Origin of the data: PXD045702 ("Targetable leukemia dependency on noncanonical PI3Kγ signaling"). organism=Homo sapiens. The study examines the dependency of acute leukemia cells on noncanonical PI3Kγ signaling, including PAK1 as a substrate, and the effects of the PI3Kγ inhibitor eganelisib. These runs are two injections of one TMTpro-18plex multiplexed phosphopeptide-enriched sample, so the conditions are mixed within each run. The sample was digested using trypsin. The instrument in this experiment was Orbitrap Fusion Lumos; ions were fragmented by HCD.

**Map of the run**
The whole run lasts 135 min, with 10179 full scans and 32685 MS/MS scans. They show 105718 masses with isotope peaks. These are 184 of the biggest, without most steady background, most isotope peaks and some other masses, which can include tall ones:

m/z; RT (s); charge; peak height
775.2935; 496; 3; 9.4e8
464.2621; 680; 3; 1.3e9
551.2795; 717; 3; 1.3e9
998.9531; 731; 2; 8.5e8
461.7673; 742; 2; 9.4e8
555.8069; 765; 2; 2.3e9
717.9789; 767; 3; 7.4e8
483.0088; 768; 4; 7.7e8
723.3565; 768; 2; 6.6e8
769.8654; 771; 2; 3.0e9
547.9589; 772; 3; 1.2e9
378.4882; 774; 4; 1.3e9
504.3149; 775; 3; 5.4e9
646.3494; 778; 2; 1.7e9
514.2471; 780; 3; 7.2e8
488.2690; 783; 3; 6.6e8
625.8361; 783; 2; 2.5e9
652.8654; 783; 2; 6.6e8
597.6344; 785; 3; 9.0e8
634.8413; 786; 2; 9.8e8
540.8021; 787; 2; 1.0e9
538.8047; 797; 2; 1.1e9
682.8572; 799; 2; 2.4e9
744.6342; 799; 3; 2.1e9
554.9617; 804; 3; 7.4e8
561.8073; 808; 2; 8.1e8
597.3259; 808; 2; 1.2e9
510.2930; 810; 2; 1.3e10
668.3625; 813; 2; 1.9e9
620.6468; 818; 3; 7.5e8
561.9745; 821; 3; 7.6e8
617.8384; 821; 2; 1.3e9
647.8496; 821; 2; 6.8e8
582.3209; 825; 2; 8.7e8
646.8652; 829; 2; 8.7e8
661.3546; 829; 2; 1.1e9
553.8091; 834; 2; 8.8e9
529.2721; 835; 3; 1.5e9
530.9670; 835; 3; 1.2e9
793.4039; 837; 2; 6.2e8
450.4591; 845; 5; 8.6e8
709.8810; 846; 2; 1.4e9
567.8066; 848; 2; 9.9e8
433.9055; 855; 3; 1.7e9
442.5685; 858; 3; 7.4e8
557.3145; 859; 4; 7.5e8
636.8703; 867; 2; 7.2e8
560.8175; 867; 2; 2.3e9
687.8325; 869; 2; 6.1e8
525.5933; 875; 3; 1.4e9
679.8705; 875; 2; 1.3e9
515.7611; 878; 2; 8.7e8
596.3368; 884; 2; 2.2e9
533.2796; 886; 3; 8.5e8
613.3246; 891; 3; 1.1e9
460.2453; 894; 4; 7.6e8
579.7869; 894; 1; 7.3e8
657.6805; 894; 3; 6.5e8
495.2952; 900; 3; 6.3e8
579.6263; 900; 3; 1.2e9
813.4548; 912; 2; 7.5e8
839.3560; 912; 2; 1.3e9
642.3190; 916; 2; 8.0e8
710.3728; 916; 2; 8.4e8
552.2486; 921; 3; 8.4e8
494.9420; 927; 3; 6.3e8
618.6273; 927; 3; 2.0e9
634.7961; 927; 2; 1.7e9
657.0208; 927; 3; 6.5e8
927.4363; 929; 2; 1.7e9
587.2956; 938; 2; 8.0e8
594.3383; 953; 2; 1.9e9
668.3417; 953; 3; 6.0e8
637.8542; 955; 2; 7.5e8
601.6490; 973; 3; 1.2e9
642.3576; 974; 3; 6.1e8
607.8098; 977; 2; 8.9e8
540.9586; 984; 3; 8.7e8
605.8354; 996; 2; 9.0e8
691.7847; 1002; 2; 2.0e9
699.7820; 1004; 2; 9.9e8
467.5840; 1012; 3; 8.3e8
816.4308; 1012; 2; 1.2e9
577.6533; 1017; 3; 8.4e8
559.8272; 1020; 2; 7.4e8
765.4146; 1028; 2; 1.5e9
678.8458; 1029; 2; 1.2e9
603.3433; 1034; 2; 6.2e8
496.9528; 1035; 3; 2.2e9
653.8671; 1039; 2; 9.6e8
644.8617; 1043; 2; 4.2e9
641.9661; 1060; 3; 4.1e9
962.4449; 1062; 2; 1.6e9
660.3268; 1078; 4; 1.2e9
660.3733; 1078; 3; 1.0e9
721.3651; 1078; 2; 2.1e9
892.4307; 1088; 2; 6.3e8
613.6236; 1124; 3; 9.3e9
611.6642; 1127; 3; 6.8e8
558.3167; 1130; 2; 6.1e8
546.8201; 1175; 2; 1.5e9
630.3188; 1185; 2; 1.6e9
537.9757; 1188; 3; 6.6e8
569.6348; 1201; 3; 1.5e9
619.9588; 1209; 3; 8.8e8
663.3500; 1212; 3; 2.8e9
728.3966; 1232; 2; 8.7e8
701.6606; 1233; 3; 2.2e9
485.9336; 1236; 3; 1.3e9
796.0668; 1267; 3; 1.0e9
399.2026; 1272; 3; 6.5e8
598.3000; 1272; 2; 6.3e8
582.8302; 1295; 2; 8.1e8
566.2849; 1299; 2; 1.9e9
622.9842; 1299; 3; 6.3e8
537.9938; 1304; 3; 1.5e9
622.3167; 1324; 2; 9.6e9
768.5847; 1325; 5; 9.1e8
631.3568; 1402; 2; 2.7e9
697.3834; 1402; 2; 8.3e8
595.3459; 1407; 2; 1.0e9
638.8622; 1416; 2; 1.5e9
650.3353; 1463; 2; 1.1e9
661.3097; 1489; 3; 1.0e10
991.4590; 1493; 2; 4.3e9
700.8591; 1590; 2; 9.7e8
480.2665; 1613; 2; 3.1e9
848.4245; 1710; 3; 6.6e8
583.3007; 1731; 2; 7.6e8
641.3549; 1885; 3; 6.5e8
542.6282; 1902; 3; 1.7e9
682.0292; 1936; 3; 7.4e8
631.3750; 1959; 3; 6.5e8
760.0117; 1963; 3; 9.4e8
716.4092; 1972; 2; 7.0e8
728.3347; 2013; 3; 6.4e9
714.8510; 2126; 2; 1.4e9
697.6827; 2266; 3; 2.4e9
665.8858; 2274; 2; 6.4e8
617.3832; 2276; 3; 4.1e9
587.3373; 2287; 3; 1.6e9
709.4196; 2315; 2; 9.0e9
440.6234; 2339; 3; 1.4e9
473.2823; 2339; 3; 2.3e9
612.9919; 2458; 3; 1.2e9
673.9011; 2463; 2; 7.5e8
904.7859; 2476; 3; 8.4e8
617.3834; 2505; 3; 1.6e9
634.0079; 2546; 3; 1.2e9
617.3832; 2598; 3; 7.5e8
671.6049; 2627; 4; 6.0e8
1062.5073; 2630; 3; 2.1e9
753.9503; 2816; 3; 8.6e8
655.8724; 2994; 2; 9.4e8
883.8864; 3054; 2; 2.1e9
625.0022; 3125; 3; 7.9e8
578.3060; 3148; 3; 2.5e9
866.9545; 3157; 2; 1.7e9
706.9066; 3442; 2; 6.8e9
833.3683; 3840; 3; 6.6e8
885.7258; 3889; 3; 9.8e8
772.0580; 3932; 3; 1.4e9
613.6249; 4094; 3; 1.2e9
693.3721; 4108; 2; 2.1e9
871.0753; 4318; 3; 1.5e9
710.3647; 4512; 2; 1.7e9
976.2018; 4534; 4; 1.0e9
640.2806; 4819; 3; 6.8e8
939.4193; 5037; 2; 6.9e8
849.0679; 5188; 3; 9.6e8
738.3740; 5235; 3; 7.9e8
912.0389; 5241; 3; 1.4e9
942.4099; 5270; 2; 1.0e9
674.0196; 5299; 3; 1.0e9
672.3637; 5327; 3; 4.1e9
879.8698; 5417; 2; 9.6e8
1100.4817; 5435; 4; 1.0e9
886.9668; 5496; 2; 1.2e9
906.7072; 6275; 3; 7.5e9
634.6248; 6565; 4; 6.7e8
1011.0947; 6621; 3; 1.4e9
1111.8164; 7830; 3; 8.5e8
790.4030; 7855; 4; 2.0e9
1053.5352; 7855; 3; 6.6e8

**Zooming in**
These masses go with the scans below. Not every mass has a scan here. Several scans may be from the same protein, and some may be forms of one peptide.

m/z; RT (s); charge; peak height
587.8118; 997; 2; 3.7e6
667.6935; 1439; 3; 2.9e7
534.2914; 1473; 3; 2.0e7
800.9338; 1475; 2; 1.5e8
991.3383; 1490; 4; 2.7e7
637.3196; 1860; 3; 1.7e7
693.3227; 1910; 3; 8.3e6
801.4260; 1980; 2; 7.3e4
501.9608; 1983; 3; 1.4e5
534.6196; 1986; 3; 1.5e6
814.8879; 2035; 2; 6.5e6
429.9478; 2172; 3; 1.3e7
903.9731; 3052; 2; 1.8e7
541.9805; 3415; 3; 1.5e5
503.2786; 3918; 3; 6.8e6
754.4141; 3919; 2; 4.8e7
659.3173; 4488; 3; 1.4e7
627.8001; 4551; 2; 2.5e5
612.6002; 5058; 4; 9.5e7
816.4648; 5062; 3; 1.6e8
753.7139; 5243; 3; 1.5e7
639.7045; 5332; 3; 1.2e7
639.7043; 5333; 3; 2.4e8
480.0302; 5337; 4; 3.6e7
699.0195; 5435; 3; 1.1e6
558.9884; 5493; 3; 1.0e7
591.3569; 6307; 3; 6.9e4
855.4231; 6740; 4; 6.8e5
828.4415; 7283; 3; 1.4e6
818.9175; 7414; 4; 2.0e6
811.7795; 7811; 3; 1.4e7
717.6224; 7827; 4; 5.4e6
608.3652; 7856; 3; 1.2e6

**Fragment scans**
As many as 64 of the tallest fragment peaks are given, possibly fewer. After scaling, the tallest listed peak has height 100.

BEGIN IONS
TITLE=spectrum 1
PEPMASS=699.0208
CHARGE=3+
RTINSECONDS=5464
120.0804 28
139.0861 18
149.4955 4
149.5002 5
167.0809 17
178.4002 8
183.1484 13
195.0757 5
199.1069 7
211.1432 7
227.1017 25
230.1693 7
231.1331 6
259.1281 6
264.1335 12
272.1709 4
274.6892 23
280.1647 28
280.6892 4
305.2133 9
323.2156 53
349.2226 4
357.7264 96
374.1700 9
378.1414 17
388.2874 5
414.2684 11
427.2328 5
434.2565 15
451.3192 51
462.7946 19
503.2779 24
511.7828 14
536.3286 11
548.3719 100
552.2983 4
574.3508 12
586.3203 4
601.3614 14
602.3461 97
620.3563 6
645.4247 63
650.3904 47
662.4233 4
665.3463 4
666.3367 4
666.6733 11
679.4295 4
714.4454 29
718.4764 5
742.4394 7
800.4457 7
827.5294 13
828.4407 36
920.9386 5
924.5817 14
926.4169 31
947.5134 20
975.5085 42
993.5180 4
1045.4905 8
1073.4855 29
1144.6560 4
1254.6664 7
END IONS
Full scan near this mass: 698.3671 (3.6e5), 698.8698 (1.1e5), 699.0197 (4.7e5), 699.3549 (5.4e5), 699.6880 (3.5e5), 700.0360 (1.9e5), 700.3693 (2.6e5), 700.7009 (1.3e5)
Putative peptide: [+304.2071]-ES[+79.9663]VPEFPLS[+79.9663]PPK[+304.2071]
Certainty: 0.99
From: Stathmin (STMN1, P16949)
Assigned peaks:
451.3192: y1+
548.3719: y2+
274.6892: y2++
645.4247: y3+
323.2156: y3++
511.7828: y6++
434.2565: b1+
926.4169: b5+
1073.4855: b6+
714.4454: y4-H3PO4+
357.7264: y4-H3PO4++
827.5294: y5-H3PO4+
414.2684: y5-H3PO4++
924.5817: y6-H3PO4+
462.7946: y6-H3PO4++
536.3286: y7-H3PO4++
503.2779: b2-H3PO4+
602.3461: b3-H3PO4+
828.4407: b5-H3PO4+
975.5085: b6-H3PO4+
1045.4905: a6+
183.1484: PL-CO internal
199.1069: PE-CO internal
211.1432: PL internal
227.1017: PE internal
374.1700: PEF internal
378.1414: PLS[+79.9663] internal
120.0804: imm. F
305.2133: tag ion

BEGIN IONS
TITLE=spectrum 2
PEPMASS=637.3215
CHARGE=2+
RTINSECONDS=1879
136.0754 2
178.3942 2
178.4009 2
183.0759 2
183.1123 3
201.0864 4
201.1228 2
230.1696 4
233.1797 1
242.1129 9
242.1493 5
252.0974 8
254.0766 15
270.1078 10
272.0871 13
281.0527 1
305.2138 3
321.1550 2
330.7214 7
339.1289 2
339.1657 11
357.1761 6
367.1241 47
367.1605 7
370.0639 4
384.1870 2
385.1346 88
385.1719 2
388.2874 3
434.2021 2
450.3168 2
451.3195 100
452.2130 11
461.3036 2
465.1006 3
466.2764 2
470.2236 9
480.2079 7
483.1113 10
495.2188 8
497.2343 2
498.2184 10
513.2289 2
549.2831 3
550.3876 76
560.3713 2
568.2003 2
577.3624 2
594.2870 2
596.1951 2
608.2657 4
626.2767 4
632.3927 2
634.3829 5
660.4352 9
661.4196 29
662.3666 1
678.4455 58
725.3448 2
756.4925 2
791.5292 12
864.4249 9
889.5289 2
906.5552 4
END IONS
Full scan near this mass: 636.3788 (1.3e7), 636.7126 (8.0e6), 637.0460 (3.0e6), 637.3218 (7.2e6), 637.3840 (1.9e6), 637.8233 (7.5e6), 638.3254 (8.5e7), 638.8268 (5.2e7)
Putative peptide: [+42.0106]-AS[+79.9663]SDIQVK[+304.2071]
Certainty: 0.50
Not ruled out: [+42.0106]-ASS[+79.9663]DIQVK[+304.2071] [0.50]
From: Stathmin (STMN1, P16949)
Assigned peaks (first sequence):
451.3195: y1+
550.3876: y2+
678.4455: y3+
791.5292: y4+
906.5552: y5+
281.0527: b2+
483.1113: b4+
596.1951: b5+
660.4352: y3-H2O+
661.4196: y3-NH3+
889.5289: y5-NH3+
183.0759: b2-H3PO4+
270.1078: b3-H3PO4+
385.1346: b4-H3PO4+
465.1006: b4-H2O+
498.2184: b5-H3PO4+
626.2767: b6-H3PO4+
725.3448: b7-H3PO4+
568.2003: a5+
242.1493: IQ internal
357.1761: DIQ internal
370.0639: S[+79.9663]SD internal
305.2138: tag ion

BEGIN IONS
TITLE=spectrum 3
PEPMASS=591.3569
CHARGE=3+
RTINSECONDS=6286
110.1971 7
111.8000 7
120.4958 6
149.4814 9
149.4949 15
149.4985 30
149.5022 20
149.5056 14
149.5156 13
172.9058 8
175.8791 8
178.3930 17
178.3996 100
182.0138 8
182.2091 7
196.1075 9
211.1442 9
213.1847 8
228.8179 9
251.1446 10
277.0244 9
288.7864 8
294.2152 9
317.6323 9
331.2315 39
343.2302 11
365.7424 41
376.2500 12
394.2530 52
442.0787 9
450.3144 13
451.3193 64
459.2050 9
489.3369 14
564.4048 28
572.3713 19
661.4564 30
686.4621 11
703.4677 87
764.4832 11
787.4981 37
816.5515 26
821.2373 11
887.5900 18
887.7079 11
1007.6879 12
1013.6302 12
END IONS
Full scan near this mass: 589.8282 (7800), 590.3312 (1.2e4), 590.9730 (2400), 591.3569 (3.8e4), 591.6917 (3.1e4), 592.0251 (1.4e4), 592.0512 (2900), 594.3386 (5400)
Putative peptide: [+304.2071]-ALTLIAGS[+79.9663]PLK[+304.2071]
Certainty: 0.99
From: Cullin-associated NEDD8-dissociated protein 1 (CAND1, Q86VP6)
Assigned peaks:
451.3193: y1+
564.4048: y2+
661.4564: y3+
331.2315: y3++
376.2500: b1+
489.3369: b2+
703.4677: b4+
816.5515: b5+
887.5900: b6+
365.7424: y4-H3PO4++
787.4981: y5-H3PO4+
394.2530: y5-H3PO4++
572.3713: b3-H2O+
1013.6302: b8-H3PO4+
211.1442: PL internal

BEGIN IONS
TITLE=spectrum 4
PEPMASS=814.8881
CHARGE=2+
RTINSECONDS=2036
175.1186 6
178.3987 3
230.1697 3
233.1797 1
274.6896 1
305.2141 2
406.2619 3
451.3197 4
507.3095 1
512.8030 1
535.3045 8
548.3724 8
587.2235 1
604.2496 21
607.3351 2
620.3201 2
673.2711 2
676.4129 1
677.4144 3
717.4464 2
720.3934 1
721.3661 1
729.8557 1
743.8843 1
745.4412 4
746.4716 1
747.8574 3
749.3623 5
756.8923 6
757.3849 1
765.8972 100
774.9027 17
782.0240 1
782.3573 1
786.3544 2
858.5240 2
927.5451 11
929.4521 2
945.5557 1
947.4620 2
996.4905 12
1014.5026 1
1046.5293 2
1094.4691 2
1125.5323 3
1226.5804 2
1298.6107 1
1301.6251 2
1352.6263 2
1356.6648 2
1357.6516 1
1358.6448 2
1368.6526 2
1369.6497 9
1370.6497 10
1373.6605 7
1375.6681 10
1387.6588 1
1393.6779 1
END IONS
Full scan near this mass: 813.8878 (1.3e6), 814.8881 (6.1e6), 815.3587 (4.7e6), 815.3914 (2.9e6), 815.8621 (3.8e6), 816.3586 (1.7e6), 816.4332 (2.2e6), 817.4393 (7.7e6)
Putative peptide: [+304.2071]-TEPLIS[+79.9663]PGC[+57.0215]DR
Certainty: 0.99
From: Consortin (CNST, Q6PJW8)
Assigned peaks:
175.1186: y1+
604.2496: y5+
1094.4691: y9+
406.2619: b1+
535.3045: b2+
745.4412: b4+
858.5240: b5+
587.2235: y5-NH3+
673.2711: y6-H3PO4+
786.3544: y7-H3PO4+
996.4905: y9-H3PO4+
1125.5323: y10-H3PO4+
927.5451: b6-H3PO4+
507.3095: a2+
717.4464: a4+
765.8972: precursor-H3PO4++
305.2141: tag ion

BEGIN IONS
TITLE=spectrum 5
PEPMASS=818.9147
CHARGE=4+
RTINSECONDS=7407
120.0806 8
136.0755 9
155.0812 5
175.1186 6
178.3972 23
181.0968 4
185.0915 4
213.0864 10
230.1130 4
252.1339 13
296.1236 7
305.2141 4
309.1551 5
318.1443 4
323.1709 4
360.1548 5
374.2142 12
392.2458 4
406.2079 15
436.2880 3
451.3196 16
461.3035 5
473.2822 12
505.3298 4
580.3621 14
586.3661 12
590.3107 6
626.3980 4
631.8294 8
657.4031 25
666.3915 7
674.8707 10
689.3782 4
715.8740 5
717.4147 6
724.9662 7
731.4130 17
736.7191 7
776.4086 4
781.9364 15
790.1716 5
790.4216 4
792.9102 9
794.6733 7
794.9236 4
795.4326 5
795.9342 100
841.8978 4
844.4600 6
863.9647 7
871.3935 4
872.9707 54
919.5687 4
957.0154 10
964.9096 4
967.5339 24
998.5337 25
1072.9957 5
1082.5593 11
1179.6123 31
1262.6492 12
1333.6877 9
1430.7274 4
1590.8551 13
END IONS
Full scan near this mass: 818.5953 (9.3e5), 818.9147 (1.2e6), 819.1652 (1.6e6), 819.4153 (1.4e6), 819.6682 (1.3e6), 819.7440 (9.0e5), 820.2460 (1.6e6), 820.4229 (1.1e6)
Putative peptide: [+304.2071]-SLPIRPC[+57.0215]YGLEPGPAT[+79.9663]PDFYALVAQR
Certainty: 0.99
From: Bcl-2-like protein 12 (BCL2L12, Q9HB09)
Assigned peaks:
175.1186: y1+
374.2142: y3+
473.2822: y4+
586.3661: y5+
657.4031: y6+
967.5339: y8+
1082.5593: y9+
1179.6123: y10+
590.3107: y10++
841.8978: y15++
1072.9957: y19++
392.2458: b1+
505.3298: b2+
436.2880: b5++
674.8707: b9++
731.4130: b10++
1590.8551: b11+
795.9342: b11++
844.4600: b12++
872.9707: b13++
957.0154: b15++
1262.6492: y11-H3PO4+
631.8294: y11-H3PO4++
1333.6877: y12-H3PO4+
1430.7274: y13-H3PO4+
715.8740: y13-H3PO4++
792.9102: y15-H3PO4++
863.9647: b13-H2O++
998.5337: b16-H3PO4++
155.0812: PG internal
185.0915: PD-CO internal
213.0864: PD internal
252.1339: PGP internal
323.1709: PGPA internal
360.1548: PDF internal
120.0806: imm. F
136.0755: imm. Y
305.2141: tag ion

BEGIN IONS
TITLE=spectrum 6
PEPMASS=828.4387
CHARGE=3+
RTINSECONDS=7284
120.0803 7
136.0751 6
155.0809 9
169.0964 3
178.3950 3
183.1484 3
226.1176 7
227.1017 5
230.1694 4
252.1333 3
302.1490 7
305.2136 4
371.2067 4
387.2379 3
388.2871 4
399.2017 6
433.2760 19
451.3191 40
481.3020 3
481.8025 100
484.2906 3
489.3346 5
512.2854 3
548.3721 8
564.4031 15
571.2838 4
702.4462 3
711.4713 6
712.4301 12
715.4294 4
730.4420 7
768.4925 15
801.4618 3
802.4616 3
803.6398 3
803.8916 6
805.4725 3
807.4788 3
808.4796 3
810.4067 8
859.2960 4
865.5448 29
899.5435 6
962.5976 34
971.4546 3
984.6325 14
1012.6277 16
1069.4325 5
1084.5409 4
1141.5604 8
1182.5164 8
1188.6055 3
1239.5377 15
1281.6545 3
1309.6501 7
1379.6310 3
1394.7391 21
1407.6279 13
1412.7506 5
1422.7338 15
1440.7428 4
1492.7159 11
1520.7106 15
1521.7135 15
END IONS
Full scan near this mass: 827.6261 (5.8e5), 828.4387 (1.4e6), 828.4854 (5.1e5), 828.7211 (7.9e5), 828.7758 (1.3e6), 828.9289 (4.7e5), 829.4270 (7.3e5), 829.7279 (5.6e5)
Putative peptide: no peptide assigned

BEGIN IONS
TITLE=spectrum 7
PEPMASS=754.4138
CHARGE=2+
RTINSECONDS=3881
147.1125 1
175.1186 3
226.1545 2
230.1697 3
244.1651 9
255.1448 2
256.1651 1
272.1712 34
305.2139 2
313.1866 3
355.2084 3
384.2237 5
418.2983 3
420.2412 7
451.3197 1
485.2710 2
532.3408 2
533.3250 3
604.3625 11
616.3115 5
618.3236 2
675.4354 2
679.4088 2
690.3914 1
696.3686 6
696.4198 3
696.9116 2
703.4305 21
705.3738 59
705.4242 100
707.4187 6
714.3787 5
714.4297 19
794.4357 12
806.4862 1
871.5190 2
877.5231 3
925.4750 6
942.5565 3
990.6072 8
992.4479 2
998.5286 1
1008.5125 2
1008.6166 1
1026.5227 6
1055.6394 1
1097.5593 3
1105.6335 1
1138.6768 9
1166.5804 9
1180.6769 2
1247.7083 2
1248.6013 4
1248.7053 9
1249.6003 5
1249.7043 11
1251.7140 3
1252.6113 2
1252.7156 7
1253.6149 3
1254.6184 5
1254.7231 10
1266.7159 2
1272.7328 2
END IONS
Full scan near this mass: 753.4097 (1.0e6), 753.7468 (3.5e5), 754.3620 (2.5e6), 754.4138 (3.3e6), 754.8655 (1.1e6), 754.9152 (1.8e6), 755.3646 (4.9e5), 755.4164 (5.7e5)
Putative peptide: [+304.2071]-DLAVPAALT[+79.9663]PR
Certainty: 0.99
From: Nuclear pore membrane glycoprotein 210 (NUP210, Q8TEM1)
Assigned peaks:
175.1186: y1+
272.1712: y2+
420.2412: b1+
533.3250: b2+
604.3625: b3+
703.4305: b4+
871.5190: b6+
942.5565: b7+
1055.6394: b8+
255.1448: y2-NH3+
355.2084: y3-H3PO4+
707.4187: y7-H3PO4+
806.4862: y8-H3PO4+
877.5231: y9-H3PO4+
990.6072: y10-H3PO4+
1138.6768: b9-H3PO4+
675.4354: a4+
705.4242: precursor-H3PO4++
256.1651: AAL internal
305.2139: tag ion

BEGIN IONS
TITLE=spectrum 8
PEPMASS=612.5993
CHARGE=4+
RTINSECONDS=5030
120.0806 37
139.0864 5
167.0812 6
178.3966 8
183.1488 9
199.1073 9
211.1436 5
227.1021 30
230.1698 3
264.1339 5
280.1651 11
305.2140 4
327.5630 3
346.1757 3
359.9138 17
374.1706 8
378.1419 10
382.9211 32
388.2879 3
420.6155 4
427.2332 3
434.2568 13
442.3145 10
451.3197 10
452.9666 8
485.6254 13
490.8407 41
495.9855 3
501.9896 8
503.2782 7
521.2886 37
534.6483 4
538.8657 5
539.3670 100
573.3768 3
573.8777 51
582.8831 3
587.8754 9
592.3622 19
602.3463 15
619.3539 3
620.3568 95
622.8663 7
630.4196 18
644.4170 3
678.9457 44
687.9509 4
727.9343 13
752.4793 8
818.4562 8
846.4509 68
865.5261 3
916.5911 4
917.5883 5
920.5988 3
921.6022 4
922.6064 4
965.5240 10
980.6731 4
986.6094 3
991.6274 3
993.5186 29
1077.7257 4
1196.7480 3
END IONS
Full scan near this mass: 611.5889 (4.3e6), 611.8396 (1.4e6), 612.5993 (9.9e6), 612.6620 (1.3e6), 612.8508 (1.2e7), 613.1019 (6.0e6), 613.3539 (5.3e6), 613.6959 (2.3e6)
Putative peptide: [+304.2071]-ESVPEFPLS[+79.9663]PPK[+304.2071]K[+304.2071]
Certainty: 0.99
From: Stathmin (STMN1, P16949)
Assigned peaks:
451.3197: y1+
442.3145: y2++
980.6731: y3+
490.8407: y3++
327.5630: y3+++
1077.7257: y4+
539.3670: y4++
359.9138: y4+++
622.8663: y5++
727.9343: y7++
485.6254: y7+++
534.6483: y8+++
434.2568: b1+
521.2886: b2+
620.3568: b3+
846.4509: b5+
993.5186: b6+
573.8777: y5-H3PO4++
630.4196: y6-H3PO4++
678.9457: y7-H3PO4++
752.4793: y8-H3PO4++
865.5261: y10-H3PO4++
503.2782: b2-H2O+
602.3463: b3-H2O+
592.3622: a3+
818.4562: a5+
965.5240: a6+
183.1488: PL-CO internal
199.1073: PE-CO internal
211.1436: PL internal
227.1021: PE internal
374.1706: PEF internal
378.1419: PLS[+79.9663] internal
120.0806: imm. F
305.2140: tag ion

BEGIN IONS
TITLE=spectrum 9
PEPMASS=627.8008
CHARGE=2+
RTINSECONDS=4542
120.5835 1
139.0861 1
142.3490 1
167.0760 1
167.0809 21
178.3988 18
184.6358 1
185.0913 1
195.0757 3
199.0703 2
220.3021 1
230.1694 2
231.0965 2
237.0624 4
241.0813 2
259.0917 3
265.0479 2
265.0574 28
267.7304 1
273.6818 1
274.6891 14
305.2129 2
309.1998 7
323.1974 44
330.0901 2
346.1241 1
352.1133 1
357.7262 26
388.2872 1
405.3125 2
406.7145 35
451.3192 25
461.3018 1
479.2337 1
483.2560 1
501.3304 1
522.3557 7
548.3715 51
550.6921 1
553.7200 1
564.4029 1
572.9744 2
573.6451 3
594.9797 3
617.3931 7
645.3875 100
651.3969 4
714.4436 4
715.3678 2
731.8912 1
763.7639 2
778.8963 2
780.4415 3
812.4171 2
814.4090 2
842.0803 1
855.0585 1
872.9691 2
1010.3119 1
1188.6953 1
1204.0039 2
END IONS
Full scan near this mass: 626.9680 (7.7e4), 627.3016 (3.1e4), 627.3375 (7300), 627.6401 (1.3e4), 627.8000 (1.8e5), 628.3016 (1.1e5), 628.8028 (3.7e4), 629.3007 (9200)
Putative peptide: no peptide assigned

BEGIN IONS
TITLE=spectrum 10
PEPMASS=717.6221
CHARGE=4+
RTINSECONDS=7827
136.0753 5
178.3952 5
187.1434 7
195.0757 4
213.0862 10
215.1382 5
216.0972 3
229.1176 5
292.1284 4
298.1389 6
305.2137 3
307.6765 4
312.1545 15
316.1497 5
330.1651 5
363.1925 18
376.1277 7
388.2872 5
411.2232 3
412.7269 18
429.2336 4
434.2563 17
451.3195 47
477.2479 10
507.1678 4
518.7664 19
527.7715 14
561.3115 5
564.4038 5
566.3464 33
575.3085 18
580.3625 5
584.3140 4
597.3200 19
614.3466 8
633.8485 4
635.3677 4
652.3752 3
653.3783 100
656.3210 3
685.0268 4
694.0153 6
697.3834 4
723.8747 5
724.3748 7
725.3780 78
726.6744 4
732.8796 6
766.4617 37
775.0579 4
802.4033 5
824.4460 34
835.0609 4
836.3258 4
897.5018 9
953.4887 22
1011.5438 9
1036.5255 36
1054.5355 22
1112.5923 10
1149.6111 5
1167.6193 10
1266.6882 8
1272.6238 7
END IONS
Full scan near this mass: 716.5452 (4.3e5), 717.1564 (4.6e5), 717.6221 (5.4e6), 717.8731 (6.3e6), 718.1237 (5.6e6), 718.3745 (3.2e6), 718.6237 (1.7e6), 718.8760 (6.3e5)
Putative peptide: [+304.2071]-EYQVETIVDTLC[+57.0215]TNMLSDK[+304.2071]
Certainty: 0.99
From: Cullin-associated NEDD8-dissociated protein 1 (CAND1, Q86VP6)
Assigned peaks:
451.3195: y1+
566.3464: y2+
653.3783: y3+
766.4617: y4+
897.5018: y5+
1011.5438: y6+
1112.5923: y7+
1272.6238: y8+
434.2563: b1+
597.3200: b2+
725.3780: b3+
824.4460: b4+
953.4887: b5+
1054.5355: b6+
1167.6193: b7+
1266.6882: b8+
635.3677: y3-H2O+
1036.5255: b6-H2O+
1149.6111: b7-H2O+
697.3834: a3+
187.1434: TI-CO internal
215.1382: TI internal
216.0972: TN internal
229.1176: VE internal
292.1284: YQ internal
298.1389: VDT-H2O internal
312.1545: VET-H2O internal
316.1497: VDT internal
330.1651: VET internal
376.1277: C[+57.0215]TN internal
429.2336: TIVD internal
507.1678: C[+57.0215]TNM internal
136.0753: imm. Y
305.2137: tag ion

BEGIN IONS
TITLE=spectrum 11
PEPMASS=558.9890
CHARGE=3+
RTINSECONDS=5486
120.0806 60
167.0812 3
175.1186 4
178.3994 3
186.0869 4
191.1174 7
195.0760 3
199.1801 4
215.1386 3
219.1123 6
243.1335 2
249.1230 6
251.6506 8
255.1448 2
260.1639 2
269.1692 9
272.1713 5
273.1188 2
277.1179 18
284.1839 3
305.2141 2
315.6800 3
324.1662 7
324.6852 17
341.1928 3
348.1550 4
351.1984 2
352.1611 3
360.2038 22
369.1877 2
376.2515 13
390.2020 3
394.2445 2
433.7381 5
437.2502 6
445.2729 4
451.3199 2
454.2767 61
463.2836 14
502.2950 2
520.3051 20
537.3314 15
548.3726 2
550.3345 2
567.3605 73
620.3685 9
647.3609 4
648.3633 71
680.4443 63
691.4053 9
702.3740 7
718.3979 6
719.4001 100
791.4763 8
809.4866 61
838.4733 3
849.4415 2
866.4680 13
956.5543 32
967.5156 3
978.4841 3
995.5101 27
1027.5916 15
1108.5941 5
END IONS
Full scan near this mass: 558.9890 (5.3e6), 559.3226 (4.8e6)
Putative peptide: [+304.2071]-ASGQAFELILS[-18.0106]PR
Certainty: 0.90
From: Stathmin (STMN1, P16949)
Assigned peaks:
175.1186: y1+
272.1713: y2+
341.1928: y3+
454.2767: y4+
567.3605: y5+
284.1839: y5++
680.4443: y6+
809.4866: y7+
956.5543: y8+
1027.5916: y9+
376.2515: b1+
463.2836: b2+
520.3051: b3+
648.3633: b4+
719.4001: b5+
866.4680: b6+
995.5101: b7+
1108.5941: b8+
255.1448: y2-NH3+
324.1662: y3-NH3+
437.2502: y4-NH3+
550.3345: y5-NH3+
791.4763: y7-H2O+
445.2729: b2-H2O+
502.2950: b3-H2O+
702.3740: b5-NH3+
849.4415: b6-NH3+
978.4841: b7-NH3+
620.3685: a4+
691.4053: a5+
838.4733: a6+
967.5156: a7+
167.0812: S[-18.0106]P internal
186.0869: GQ internal
191.1174: AF-CO internal
215.1386: EL-CO internal
219.1123: AF internal
243.1335: EL internal
249.1230: FE-CO internal
273.1188: SGQ internal
277.1179: FE internal
348.1550: AFE internal
390.2020: FEL internal
120.0806: imm. F
305.2141: tag ion

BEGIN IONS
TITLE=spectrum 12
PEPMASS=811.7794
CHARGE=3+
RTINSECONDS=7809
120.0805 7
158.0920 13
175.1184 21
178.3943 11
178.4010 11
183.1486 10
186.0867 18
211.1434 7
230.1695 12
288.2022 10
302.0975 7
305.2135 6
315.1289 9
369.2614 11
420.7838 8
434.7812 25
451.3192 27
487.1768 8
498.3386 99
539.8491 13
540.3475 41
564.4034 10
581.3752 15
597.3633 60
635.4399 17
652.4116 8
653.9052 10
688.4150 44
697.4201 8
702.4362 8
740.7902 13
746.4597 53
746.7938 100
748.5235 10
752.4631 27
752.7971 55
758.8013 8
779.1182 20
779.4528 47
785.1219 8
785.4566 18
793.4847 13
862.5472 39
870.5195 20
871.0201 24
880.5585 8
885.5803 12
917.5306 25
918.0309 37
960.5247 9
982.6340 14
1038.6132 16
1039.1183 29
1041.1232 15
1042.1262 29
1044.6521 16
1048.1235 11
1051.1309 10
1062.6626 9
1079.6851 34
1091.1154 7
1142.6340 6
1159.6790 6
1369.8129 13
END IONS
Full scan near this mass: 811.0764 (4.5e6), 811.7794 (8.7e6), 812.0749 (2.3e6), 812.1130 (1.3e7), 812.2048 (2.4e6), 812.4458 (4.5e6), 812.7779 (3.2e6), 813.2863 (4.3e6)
Putative peptide: [+304.2071]-K[+304.2071]MPLDLS[+79.9663]PLAT[+79.9663]PIIR
Certainty: 0.99
From: Cyclic AMP-dependent transcription factor ATF-2 (ATF2, P15336)
Assigned peaks:
175.1184: y1+
288.2022: y2+
498.3386: y4+
960.5247: y8+
369.2614: b1++
434.7812: b2++
539.8491: b4++
597.3633: b5++
653.9052: b6++
158.0920: y1-NH3+
581.3752: y5-H3PO4+
652.4116: y6-H3PO4+
862.5472: y8-H3PO4+
1142.6340: y10-H3PO4+
688.4150: b7-H3PO4++
793.4847: b9-H3PO4++
779.1182: precursor-H3PO4+++
305.2135: tag ion
779.4528: precursor-H3PO4+++ isotope

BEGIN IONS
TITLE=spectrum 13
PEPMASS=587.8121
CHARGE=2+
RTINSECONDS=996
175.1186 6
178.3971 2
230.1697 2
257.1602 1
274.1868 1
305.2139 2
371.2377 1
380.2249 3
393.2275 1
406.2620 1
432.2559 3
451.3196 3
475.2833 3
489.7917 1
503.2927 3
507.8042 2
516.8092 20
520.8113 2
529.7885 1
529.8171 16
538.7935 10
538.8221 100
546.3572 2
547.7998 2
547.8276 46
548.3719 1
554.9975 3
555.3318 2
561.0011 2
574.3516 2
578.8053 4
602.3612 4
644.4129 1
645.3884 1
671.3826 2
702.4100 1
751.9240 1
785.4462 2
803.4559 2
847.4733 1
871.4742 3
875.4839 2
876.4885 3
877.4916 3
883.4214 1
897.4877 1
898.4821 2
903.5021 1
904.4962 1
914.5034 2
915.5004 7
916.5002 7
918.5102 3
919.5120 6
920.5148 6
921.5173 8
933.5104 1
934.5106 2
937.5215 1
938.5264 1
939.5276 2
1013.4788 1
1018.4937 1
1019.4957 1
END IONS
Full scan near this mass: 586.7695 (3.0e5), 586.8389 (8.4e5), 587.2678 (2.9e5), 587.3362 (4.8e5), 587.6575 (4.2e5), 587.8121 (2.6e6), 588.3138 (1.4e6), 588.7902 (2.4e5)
Putative peptide: [+304.2071]-TS[+79.9663]VAGTVR
Certainty: 0.99
From: NAD-dependent protein deacetylase sirtuin-1 (SIRT1, Q96EB6)
Assigned peaks:
175.1186: y1+
274.1868: y2+
432.2559: y4+
503.2927: y5+
602.3612: y6+
406.2620: b1+
257.1602: y2-NH3+
671.3826: y7-H3PO4+
475.2833: b2-H3PO4+
574.3516: b3-H3PO4+
645.3884: b4-H3PO4+
702.4100: b5-H3PO4+
803.4559: b6-H3PO4+
883.4214: b6-H2O+
538.8221: precursor-H3PO4++
578.8053: precursor-H2O++
305.2139: tag ion

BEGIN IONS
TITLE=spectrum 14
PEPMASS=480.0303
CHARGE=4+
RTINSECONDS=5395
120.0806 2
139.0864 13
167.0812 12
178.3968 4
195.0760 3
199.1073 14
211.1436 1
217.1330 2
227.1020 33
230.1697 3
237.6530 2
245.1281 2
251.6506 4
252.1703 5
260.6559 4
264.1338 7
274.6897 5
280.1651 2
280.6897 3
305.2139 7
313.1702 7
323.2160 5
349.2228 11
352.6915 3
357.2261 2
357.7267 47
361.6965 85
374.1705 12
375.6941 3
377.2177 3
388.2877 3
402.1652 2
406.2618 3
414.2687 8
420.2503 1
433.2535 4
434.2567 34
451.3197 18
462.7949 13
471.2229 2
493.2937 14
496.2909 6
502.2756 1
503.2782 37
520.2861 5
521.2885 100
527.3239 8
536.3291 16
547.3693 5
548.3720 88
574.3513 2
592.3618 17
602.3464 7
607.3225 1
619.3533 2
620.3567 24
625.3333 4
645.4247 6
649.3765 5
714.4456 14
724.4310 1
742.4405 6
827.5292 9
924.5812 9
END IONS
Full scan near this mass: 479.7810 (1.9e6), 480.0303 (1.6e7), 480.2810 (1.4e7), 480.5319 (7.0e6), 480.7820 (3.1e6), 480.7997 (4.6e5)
Against scan 1, the neutral mass is about 177.95 Da lighter. Recurring here: scan 1's b1+, y1+, y2+, y2++, y3+ and y3++.
Putative peptide: [+304.2071]-ESVPEFPLS[-18.0106]PPK[+304.2071]
Certainty: 0.90
From: Stathmin (STMN1, P16949)
Assigned peaks:
451.3197: y1+
548.3720: y2+
274.6897: y2++
645.4247: y3+
323.2160: y3++
714.4456: y4+
357.7267: y4++
827.5292: y5+
414.2687: y5++
924.5812: y6+
462.7949: y6++
536.3291: y7++
649.3765: y9++
434.2567: b1+
521.2885: b2+
620.3567: b3+
527.3239: y7-H2O++
503.2782: b2-H2O+
602.3464: b3-H2O+
406.2618: a1+
493.2937: a2+
592.3618: a3+
139.0864: S[-18.0106]P-CO internal
167.0812: S[-18.0106]P internal
199.1073: PE-CO internal
211.1436: PL internal
217.1330: FP-CO internal
227.1020: PE internal
245.1281: FP internal
264.1338: S[-18.0106]PP internal
280.1651: PLS[-18.0106] internal
374.1705: PEF internal
377.2177: PLS[-18.0106]P internal
471.2229: PEFP internal
120.0806: imm. F
305.2139: tag ion

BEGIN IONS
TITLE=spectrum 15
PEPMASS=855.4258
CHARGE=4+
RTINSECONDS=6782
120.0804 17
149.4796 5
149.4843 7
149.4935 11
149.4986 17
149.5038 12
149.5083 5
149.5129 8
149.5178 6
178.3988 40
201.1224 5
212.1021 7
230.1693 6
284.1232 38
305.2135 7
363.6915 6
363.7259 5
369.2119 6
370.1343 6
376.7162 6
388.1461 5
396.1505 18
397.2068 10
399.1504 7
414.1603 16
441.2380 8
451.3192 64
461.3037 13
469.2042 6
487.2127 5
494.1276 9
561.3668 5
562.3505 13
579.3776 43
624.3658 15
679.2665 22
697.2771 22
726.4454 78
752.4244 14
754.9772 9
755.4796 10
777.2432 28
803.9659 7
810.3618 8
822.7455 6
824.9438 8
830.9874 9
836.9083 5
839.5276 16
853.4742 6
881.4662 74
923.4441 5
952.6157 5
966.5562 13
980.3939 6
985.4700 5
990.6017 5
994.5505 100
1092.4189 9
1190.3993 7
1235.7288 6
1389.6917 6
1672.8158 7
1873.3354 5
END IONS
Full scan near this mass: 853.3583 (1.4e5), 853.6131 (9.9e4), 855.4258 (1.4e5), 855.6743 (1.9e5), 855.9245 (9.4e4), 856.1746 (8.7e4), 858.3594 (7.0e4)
Putative peptide: [+304.2071]-GVYQELPNS[+79.9663]DPADPNSDPADLIFQK[+304.2071]
Certainty: 0.98
From: Schlafen family member 11 (SLFN11, Q7Z7L1)
Assigned peaks:
451.3192: y1+
579.3776: y2+
726.4454: y3+
363.7259: y3++
839.5276: y4+
952.6157: y5+
1235.7288: y8+
824.9438: y12++
461.3037: b2+
624.3658: b3+
752.4244: b4+
881.4662: b5+
994.5505: b6+
561.3668: y2-H2O+
562.3505: y2-NH3+
1389.6917: b10-H3PO4+
1672.8158: b13-H3PO4+
853.4742: a5+
966.5562: a6+
212.1021: PN internal
284.1232: DPA internal
397.2068: PADL internal
399.1504: DPAD internal
414.1603: DPNS internal
494.1276: PNS[+79.9663]D internal
120.0804: imm. F
305.2135: tag ion

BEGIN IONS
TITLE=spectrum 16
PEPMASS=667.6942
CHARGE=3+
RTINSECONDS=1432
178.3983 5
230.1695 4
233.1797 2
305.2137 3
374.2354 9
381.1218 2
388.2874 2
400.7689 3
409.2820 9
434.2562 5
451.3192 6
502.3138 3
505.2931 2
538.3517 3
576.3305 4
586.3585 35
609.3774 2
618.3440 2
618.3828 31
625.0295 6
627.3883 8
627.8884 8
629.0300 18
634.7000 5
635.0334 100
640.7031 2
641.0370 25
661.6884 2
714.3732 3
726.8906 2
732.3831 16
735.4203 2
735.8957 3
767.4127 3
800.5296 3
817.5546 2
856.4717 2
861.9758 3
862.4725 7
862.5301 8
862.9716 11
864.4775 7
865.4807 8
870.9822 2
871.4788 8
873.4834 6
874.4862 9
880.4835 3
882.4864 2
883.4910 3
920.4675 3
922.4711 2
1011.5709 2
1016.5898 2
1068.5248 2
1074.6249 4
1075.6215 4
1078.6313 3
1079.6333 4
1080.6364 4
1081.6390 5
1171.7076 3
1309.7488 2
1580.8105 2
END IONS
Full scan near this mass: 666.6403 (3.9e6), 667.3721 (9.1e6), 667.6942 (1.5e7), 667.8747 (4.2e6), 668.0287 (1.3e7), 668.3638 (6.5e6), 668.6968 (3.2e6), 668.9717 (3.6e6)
Putative peptide: [+304.2071]-EAASS[+79.9663]PAGEPLRK[+304.2071]
Certainty: 0.90
Not ruled out: [+304.2071]-EAAS[+79.9663]SPAGEPLRK[+304.2071] [0.10]
From: NAD-dependent protein deacetylase sirtuin-1 (SIRT1, Q96EB6)
Assigned peaks (first sequence):
451.3192: y1+
817.5546: y4+
409.2820: y4++
502.3138: y6++
1171.7076: y8+
586.3585: y8++
434.2562: b1+
505.2931: b2+
576.3305: b3+
800.5296: y4-NH3+
400.7689: y4-NH3++
735.4203: y12-H3PO4++
732.3831: b5-H3PO4+
726.8906: b12-H3PO4++
635.0334: precursor-H3PO4+++
661.6884: precursor-H2O+++
305.2137: tag ion

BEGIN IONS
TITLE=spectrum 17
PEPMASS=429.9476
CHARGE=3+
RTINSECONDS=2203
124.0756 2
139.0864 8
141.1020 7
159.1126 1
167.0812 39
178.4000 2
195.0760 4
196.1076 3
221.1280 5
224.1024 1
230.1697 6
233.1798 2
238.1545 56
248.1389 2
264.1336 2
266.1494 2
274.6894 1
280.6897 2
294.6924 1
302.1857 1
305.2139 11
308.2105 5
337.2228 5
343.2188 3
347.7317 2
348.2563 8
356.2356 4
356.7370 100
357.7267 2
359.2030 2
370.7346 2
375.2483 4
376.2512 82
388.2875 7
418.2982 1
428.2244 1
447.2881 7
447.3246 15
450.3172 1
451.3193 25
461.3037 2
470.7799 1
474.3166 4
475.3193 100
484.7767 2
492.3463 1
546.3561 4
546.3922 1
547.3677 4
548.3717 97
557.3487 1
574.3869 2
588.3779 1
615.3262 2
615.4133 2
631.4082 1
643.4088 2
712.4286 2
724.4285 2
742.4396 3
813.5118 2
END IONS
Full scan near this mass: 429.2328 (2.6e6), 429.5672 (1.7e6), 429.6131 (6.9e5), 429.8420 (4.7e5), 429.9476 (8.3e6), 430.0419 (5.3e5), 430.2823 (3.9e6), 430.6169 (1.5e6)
Putative peptide: [+304.2071]-APVAPPK[+304.2071]
Certainty: 0.20
Not ruled out: [+304.2071]-AVPAPPK[+304.2071] [0.15]
From: Isoform 12 of Titin (TTN, Q8WZ42-12), if the peptide is right
Assigned peaks (first sequence):
451.3193: y1+
548.3717: y2+
274.6894: y2++
376.2512: b1+
643.4088: b4+
348.2563: a1+
615.4133: a4+
266.1494: APP internal
305.2139: tag ion

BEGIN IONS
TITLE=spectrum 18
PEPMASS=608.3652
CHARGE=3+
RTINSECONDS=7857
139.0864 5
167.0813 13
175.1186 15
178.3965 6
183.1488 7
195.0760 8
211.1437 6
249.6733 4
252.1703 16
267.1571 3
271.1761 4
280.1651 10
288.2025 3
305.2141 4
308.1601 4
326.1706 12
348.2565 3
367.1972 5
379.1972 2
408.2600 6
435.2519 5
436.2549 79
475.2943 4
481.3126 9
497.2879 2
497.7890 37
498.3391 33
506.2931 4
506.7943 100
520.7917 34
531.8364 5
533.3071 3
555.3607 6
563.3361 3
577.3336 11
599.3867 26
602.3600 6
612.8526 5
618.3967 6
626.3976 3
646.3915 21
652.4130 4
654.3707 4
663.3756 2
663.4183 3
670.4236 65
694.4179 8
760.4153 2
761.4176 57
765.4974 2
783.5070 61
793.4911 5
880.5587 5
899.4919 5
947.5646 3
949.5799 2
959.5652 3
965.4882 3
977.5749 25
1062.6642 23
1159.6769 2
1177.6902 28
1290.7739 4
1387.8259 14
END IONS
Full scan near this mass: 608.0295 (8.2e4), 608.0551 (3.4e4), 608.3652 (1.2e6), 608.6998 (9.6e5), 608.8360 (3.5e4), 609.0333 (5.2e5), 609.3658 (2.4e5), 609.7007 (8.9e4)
Relative to scan 12, this peptide measures about 610.24 Da lighter. Shared peaks include that scan's y1+, y2+ and y4+.
Putative peptide: [+304.2071]-MPLDLS[-18.0106]PLATPIIR
Certainty: 0.90
From: Cyclic AMP-dependent transcription factor ATF-2 (ATF2, P15336)
Assigned peaks:
175.1186: y1+
288.2025: y2+
498.3391: y4+
249.6733: y4++
599.3867: y5+
670.4236: y6+
783.5070: y7+
880.5587: y8+
949.5799: y9+
475.2943: y9++
1062.6642: y10+
531.8364: y10++
1177.6902: y11+
1290.7739: y12+
1387.8259: y13+
694.4179: y13++
436.2549: b1+
533.3071: b2+
646.3915: b3+
761.4176: b4+
271.1761: y2-NH3+
481.3126: y4-NH3+
652.4130: y6-H2O+
765.4974: y7-H2O+
1159.6769: y11-H2O+
408.2600: a1+
618.3967: a3+
602.3600: precursor-H2O+++
139.0864: S[-18.0106]P-CO internal
167.0813: S[-18.0106]P internal
183.1488: PL-CO internal
211.1437: PL internal
280.1651: LS[-18.0106]P internal
326.1706: PLD internal
305.2141: tag ion

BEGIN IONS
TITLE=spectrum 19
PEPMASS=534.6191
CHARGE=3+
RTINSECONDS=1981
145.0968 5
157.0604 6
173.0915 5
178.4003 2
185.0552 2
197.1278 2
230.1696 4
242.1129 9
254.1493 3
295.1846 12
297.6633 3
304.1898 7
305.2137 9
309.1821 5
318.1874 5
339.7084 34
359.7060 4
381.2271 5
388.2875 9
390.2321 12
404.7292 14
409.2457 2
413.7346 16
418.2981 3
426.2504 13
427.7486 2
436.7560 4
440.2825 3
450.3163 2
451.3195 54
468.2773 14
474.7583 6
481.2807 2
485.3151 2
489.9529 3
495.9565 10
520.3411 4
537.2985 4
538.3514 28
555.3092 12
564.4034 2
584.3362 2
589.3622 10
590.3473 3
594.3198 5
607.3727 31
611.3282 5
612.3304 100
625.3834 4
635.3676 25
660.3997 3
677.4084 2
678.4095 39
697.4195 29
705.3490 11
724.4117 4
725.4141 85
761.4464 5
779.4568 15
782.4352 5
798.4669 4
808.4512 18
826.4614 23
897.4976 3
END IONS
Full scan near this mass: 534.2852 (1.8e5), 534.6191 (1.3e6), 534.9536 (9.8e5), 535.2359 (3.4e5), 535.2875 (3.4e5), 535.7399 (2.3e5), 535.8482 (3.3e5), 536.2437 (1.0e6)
Putative peptide: [+304.2071]-YSGLTAS[+79.9663]SK[+304.2071]
Certainty: 0.98
From: Uncharacterized protein KIAA1143 (KIAA1143, Q96AT1)
Assigned peaks:
451.3195: y1+
538.3514: y2+
705.3490: y3+
468.2773: b1+
555.3092: b2+
612.3304: b3+
725.4141: b4+
826.4614: b5+
897.4976: b6+
520.3411: y2-H2O+
607.3727: y3-H3PO4+
304.1898: y3-H3PO4++
678.4095: y4-H3PO4+
339.7084: y4-H3PO4++
779.4568: y5-H3PO4+
390.2321: y5-H3PO4++
537.2985: b2-H2O+
594.3198: b3-H2O+
808.4512: b5-H2O+
440.2825: a1+
584.3362: a3+
697.4195: a4+
798.4669: a5+
145.0968: TA-CO internal
173.0915: TA internal
305.2137: tag ion

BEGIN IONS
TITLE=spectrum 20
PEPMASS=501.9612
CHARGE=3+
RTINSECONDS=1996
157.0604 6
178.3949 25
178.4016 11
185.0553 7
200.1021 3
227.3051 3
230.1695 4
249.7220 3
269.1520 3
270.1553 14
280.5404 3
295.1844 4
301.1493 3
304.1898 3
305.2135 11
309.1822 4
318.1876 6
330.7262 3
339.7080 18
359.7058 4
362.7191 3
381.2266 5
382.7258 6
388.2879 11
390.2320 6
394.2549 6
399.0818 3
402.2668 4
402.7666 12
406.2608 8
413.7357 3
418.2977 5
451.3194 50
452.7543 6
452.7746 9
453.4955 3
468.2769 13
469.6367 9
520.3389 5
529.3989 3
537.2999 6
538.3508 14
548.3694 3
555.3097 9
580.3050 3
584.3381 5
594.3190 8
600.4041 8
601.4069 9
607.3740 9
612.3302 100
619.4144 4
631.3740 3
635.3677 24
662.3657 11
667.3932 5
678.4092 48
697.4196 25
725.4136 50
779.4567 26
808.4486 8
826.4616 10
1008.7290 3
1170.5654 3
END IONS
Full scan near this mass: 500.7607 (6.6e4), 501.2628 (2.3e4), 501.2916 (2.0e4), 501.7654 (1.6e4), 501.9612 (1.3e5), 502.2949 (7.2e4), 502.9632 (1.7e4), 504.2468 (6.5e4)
Relative to scan 19, the neutral mass is about 97.97 Da lighter. The peaks in common include that scan's b1+, b2+, b3+, b4+, b5+, y1+ and y2+. Moved by the same mass: scan 19's y3+ to 607.3740.
Putative peptide: [+304.2071]-YSGLTAS[-18.0106]SK[+304.2071]
Certainty: 0.85
From: Uncharacterized protein KIAA1143 (KIAA1143, Q96AT1)
Assigned peaks:
451.3194: y1+
538.3508: y2+
607.3740: y3+
304.1898: y3++
678.4092: y4+
339.7080: y4++
779.4567: y5+
390.2320: y5++
468.2769: b1+
555.3097: b2+
612.3302: b3+
725.4136: b4+
826.4616: b5+
520.3389: y2-H2O+
295.1844: y3-H2O++
381.2266: y5-H2O++
537.2999: b2-H2O+
594.3190: b3-H2O+
808.4486: b5-H2O+
584.3381: a3+
697.4196: a4+
157.0604: S[-18.0106]S internal
305.2135: tag ion

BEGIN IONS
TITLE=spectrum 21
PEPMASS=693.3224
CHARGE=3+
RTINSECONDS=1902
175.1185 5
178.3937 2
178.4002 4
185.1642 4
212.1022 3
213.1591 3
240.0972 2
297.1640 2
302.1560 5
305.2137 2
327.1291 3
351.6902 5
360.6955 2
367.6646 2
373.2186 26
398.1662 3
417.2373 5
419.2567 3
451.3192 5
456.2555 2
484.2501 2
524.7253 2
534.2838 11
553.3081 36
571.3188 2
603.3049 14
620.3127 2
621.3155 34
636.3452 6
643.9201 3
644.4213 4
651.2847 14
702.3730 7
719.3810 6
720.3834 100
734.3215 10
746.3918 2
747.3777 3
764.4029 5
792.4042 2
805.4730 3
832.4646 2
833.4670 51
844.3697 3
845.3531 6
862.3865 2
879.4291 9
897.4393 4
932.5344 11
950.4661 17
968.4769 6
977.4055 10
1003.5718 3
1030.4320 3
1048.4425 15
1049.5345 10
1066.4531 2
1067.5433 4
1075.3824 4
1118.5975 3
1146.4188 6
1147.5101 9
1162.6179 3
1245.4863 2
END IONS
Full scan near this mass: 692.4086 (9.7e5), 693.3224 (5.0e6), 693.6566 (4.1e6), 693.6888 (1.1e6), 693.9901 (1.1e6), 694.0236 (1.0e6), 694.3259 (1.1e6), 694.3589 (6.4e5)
Putative peptide: [+304.2071]-NDSVIVADQT[+79.9663]PT[+79.9663]PTR
Certainty: 0.98
From: Cyclic AMP-dependent transcription factor ATF-2 (ATF2, P15336)
Assigned peaks:
175.1185: y1+
373.2186: y3+
651.2847: y5+
1075.3824: y8+
1146.4188: y9+
1245.4863: y10+
419.2567: b1+
534.2838: b2+
621.3155: b3+
720.3834: b4+
833.4670: b5+
932.5344: b6+
1003.5718: b7+
1118.5975: b8+
456.2555: y4-H3PO4+
553.3081: y5-H3PO4+
734.3215: y6-H3PO4+
367.6646: y6-H3PO4++
862.3865: y7-H3PO4+
977.4055: y8-H3PO4+
1048.4425: y9-H3PO4+
524.7253: y9-H3PO4++
1147.5101: y10-H3PO4+
603.3049: b3-H2O+
702.3730: b4-H2O+
805.4730: a5+
185.1642: VI-CO internal
213.1591: VI internal
305.2137: tag ion

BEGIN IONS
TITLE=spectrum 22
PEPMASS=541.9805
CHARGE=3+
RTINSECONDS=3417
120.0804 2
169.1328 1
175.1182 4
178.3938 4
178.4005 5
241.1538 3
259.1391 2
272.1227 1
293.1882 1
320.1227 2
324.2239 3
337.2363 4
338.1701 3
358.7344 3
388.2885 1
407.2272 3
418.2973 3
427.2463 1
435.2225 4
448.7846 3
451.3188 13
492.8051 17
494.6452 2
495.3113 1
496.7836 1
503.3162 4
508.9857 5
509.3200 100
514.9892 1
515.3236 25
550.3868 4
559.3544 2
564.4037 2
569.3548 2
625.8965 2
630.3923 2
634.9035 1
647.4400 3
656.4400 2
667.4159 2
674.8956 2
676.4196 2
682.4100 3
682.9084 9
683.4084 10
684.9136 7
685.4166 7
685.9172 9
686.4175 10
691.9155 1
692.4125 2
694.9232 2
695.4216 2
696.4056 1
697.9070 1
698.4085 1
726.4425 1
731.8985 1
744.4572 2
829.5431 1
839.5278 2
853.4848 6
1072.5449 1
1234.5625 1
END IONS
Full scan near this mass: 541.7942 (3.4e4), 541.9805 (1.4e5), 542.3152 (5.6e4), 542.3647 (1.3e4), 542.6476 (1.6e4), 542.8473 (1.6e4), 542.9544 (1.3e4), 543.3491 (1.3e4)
Putative peptide: unidentified

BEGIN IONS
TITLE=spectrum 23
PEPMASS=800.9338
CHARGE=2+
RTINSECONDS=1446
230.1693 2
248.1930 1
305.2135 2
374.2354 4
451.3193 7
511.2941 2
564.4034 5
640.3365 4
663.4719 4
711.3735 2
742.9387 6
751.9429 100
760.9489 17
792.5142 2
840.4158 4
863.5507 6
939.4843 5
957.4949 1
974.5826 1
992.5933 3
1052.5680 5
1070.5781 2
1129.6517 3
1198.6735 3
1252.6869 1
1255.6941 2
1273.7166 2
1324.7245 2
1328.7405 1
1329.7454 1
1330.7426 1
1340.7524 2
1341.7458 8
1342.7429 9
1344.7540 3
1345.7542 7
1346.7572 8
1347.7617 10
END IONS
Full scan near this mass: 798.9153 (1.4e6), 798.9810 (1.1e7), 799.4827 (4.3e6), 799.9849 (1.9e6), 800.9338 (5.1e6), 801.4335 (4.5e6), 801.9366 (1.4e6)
Putative peptide: [+304.2071]-S[+79.9663]HEAEVLK[+304.2071]
Certainty: 0.99
From: Stathmin (STMN1, P16949)
Assigned peaks:
451.3193: y1+
564.4034: y2+
663.4719: y3+
792.5142: y4+
863.5507: y5+
992.5933: y6+
1129.6517: y7+
974.5826: y6-H2O+
511.2941: b2-H3PO4+
640.3365: b3-H3PO4+
711.3735: b4-H3PO4+
840.4158: b5-H3PO4+
939.4843: b6-H3PO4+
1052.5680: b7-H3PO4+
751.9429: precursor-H3PO4++
305.2135: tag ion

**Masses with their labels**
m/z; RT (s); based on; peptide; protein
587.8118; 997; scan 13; [+304.2071]-TS[+79.9663]VAGTVR; SIRT1
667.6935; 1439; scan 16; [+304.2071]-EAASS[+79.9663]PAGEPLRK[+304.2071] (site uncertain); SIRT1
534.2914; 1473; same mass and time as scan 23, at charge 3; [+304.2071]-S[+79.9663]HEAEVLK[+304.2071]; STMN1
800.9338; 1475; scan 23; [+304.2071]-S[+79.9663]HEAEVLK[+304.2071]; STMN1
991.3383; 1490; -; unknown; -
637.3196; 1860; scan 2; [+42.0106]-AS[+79.9663]SDIQVK[+304.2071] (site uncertain); STMN1
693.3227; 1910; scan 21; [+304.2071]-NDSVIVADQT[+79.9663]PT[+79.9663]PTR; ATF2
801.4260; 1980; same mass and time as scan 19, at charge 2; [+304.2071]-YSGLTAS[+79.9663]SK[+304.2071]; KIAA1143
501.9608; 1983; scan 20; [+304.2071]-YSGLTAS[-18.0106]SK[+304.2071]; KIAA1143
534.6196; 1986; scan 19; [+304.2071]-YSGLTAS[+79.9663]SK[+304.2071]; KIAA1143
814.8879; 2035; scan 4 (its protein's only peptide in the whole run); [+304.2071]-TEPLIS[+79.9663]PGC[+57.0215]DR; CNST (rests on one peptide)
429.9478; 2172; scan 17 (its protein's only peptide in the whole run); [+304.2071]-APVAPPK[+304.2071] (only a guess); TTN, if the peptide is right (rests on one peptide)
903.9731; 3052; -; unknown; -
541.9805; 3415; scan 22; unknown; -
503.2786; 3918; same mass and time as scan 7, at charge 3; [+304.2071]-DLAVPAALT[+79.9663]PR; NUP210
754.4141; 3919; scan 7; [+304.2071]-DLAVPAALT[+79.9663]PR; NUP210
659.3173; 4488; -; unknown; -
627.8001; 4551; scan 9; unknown; -
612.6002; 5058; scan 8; [+304.2071]-ESVPEFPLS[+79.9663]PPK[+304.2071]K[+304.2071]; STMN1
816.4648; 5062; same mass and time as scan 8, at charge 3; [+304.2071]-ESVPEFPLS[+79.9663]PPK[+304.2071]K[+304.2071]; STMN1
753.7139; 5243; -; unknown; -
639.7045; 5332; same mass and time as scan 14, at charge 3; [+304.2071]-ESVPEFPLS[-18.0106]PPK[+304.2071]; STMN1
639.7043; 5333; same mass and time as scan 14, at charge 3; [+304.2071]-ESVPEFPLS[-18.0106]PPK[+304.2071]; STMN1
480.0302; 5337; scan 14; [+304.2071]-ESVPEFPLS[-18.0106]PPK[+304.2071]; STMN1
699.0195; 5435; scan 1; [+304.2071]-ES[+79.9663]VPEFPLS[+79.9663]PPK[+304.2071]; STMN1
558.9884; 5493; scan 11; [+304.2071]-ASGQAFELILS[-18.0106]PR; STMN1
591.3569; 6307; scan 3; [+304.2071]-ALTLIAGS[+79.9663]PLK[+304.2071]; CAND1
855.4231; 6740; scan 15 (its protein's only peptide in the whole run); [+304.2071]-GVYQELPNS[+79.9663]DPADPNSDPADLIFQK[+304.2071]; SLFN11 (rests on one peptide)
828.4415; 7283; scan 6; unknown; -
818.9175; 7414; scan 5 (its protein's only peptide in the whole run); [+304.2071]-SLPIRPC[+57.0215]YGLEPGPAT[+79.9663]PDFYALVAQR; BCL2L12 (rests on one peptide)
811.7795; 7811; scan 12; [+304.2071]-K[+304.2071]MPLDLS[+79.9663]PLAT[+79.9663]PIIR; ATF2
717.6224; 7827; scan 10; [+304.2071]-EYQVETIVDTLC[+57.0215]TNMLSDK[+304.2071]; CAND1
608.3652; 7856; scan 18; [+304.2071]-MPLDLS[-18.0106]PLATPIIR; ATF2

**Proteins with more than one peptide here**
- Scans 1, 2, 8, 11, 14 and 23: 5 peptides of Stathmin (STMN1, P16949). These scans cover residues 2-9, 15-27, 30-42 and 63-70 of its 149 residues.
- Scans 3 and 10: 2 peptides of Cullin-associated NEDD8-dissociated protein 1 (CAND1, Q86VP6). These scans cover residues 81-99 and 631-641 of its 1230 residues.
- Scans 12, 18 and 21: 3 peptides of Cyclic AMP-dependent transcription factor ATF-2 (ATF2, P15336). These scans cover residues 60-74 and 106-120 of its 505 residues.
- Scans 13 and 16: 2 peptides of NAD-dependent protein deacetylase sirtuin-1 (SIRT1, Q96EB6). These scans cover residues 23-35 and 614-621 of its 747 residues.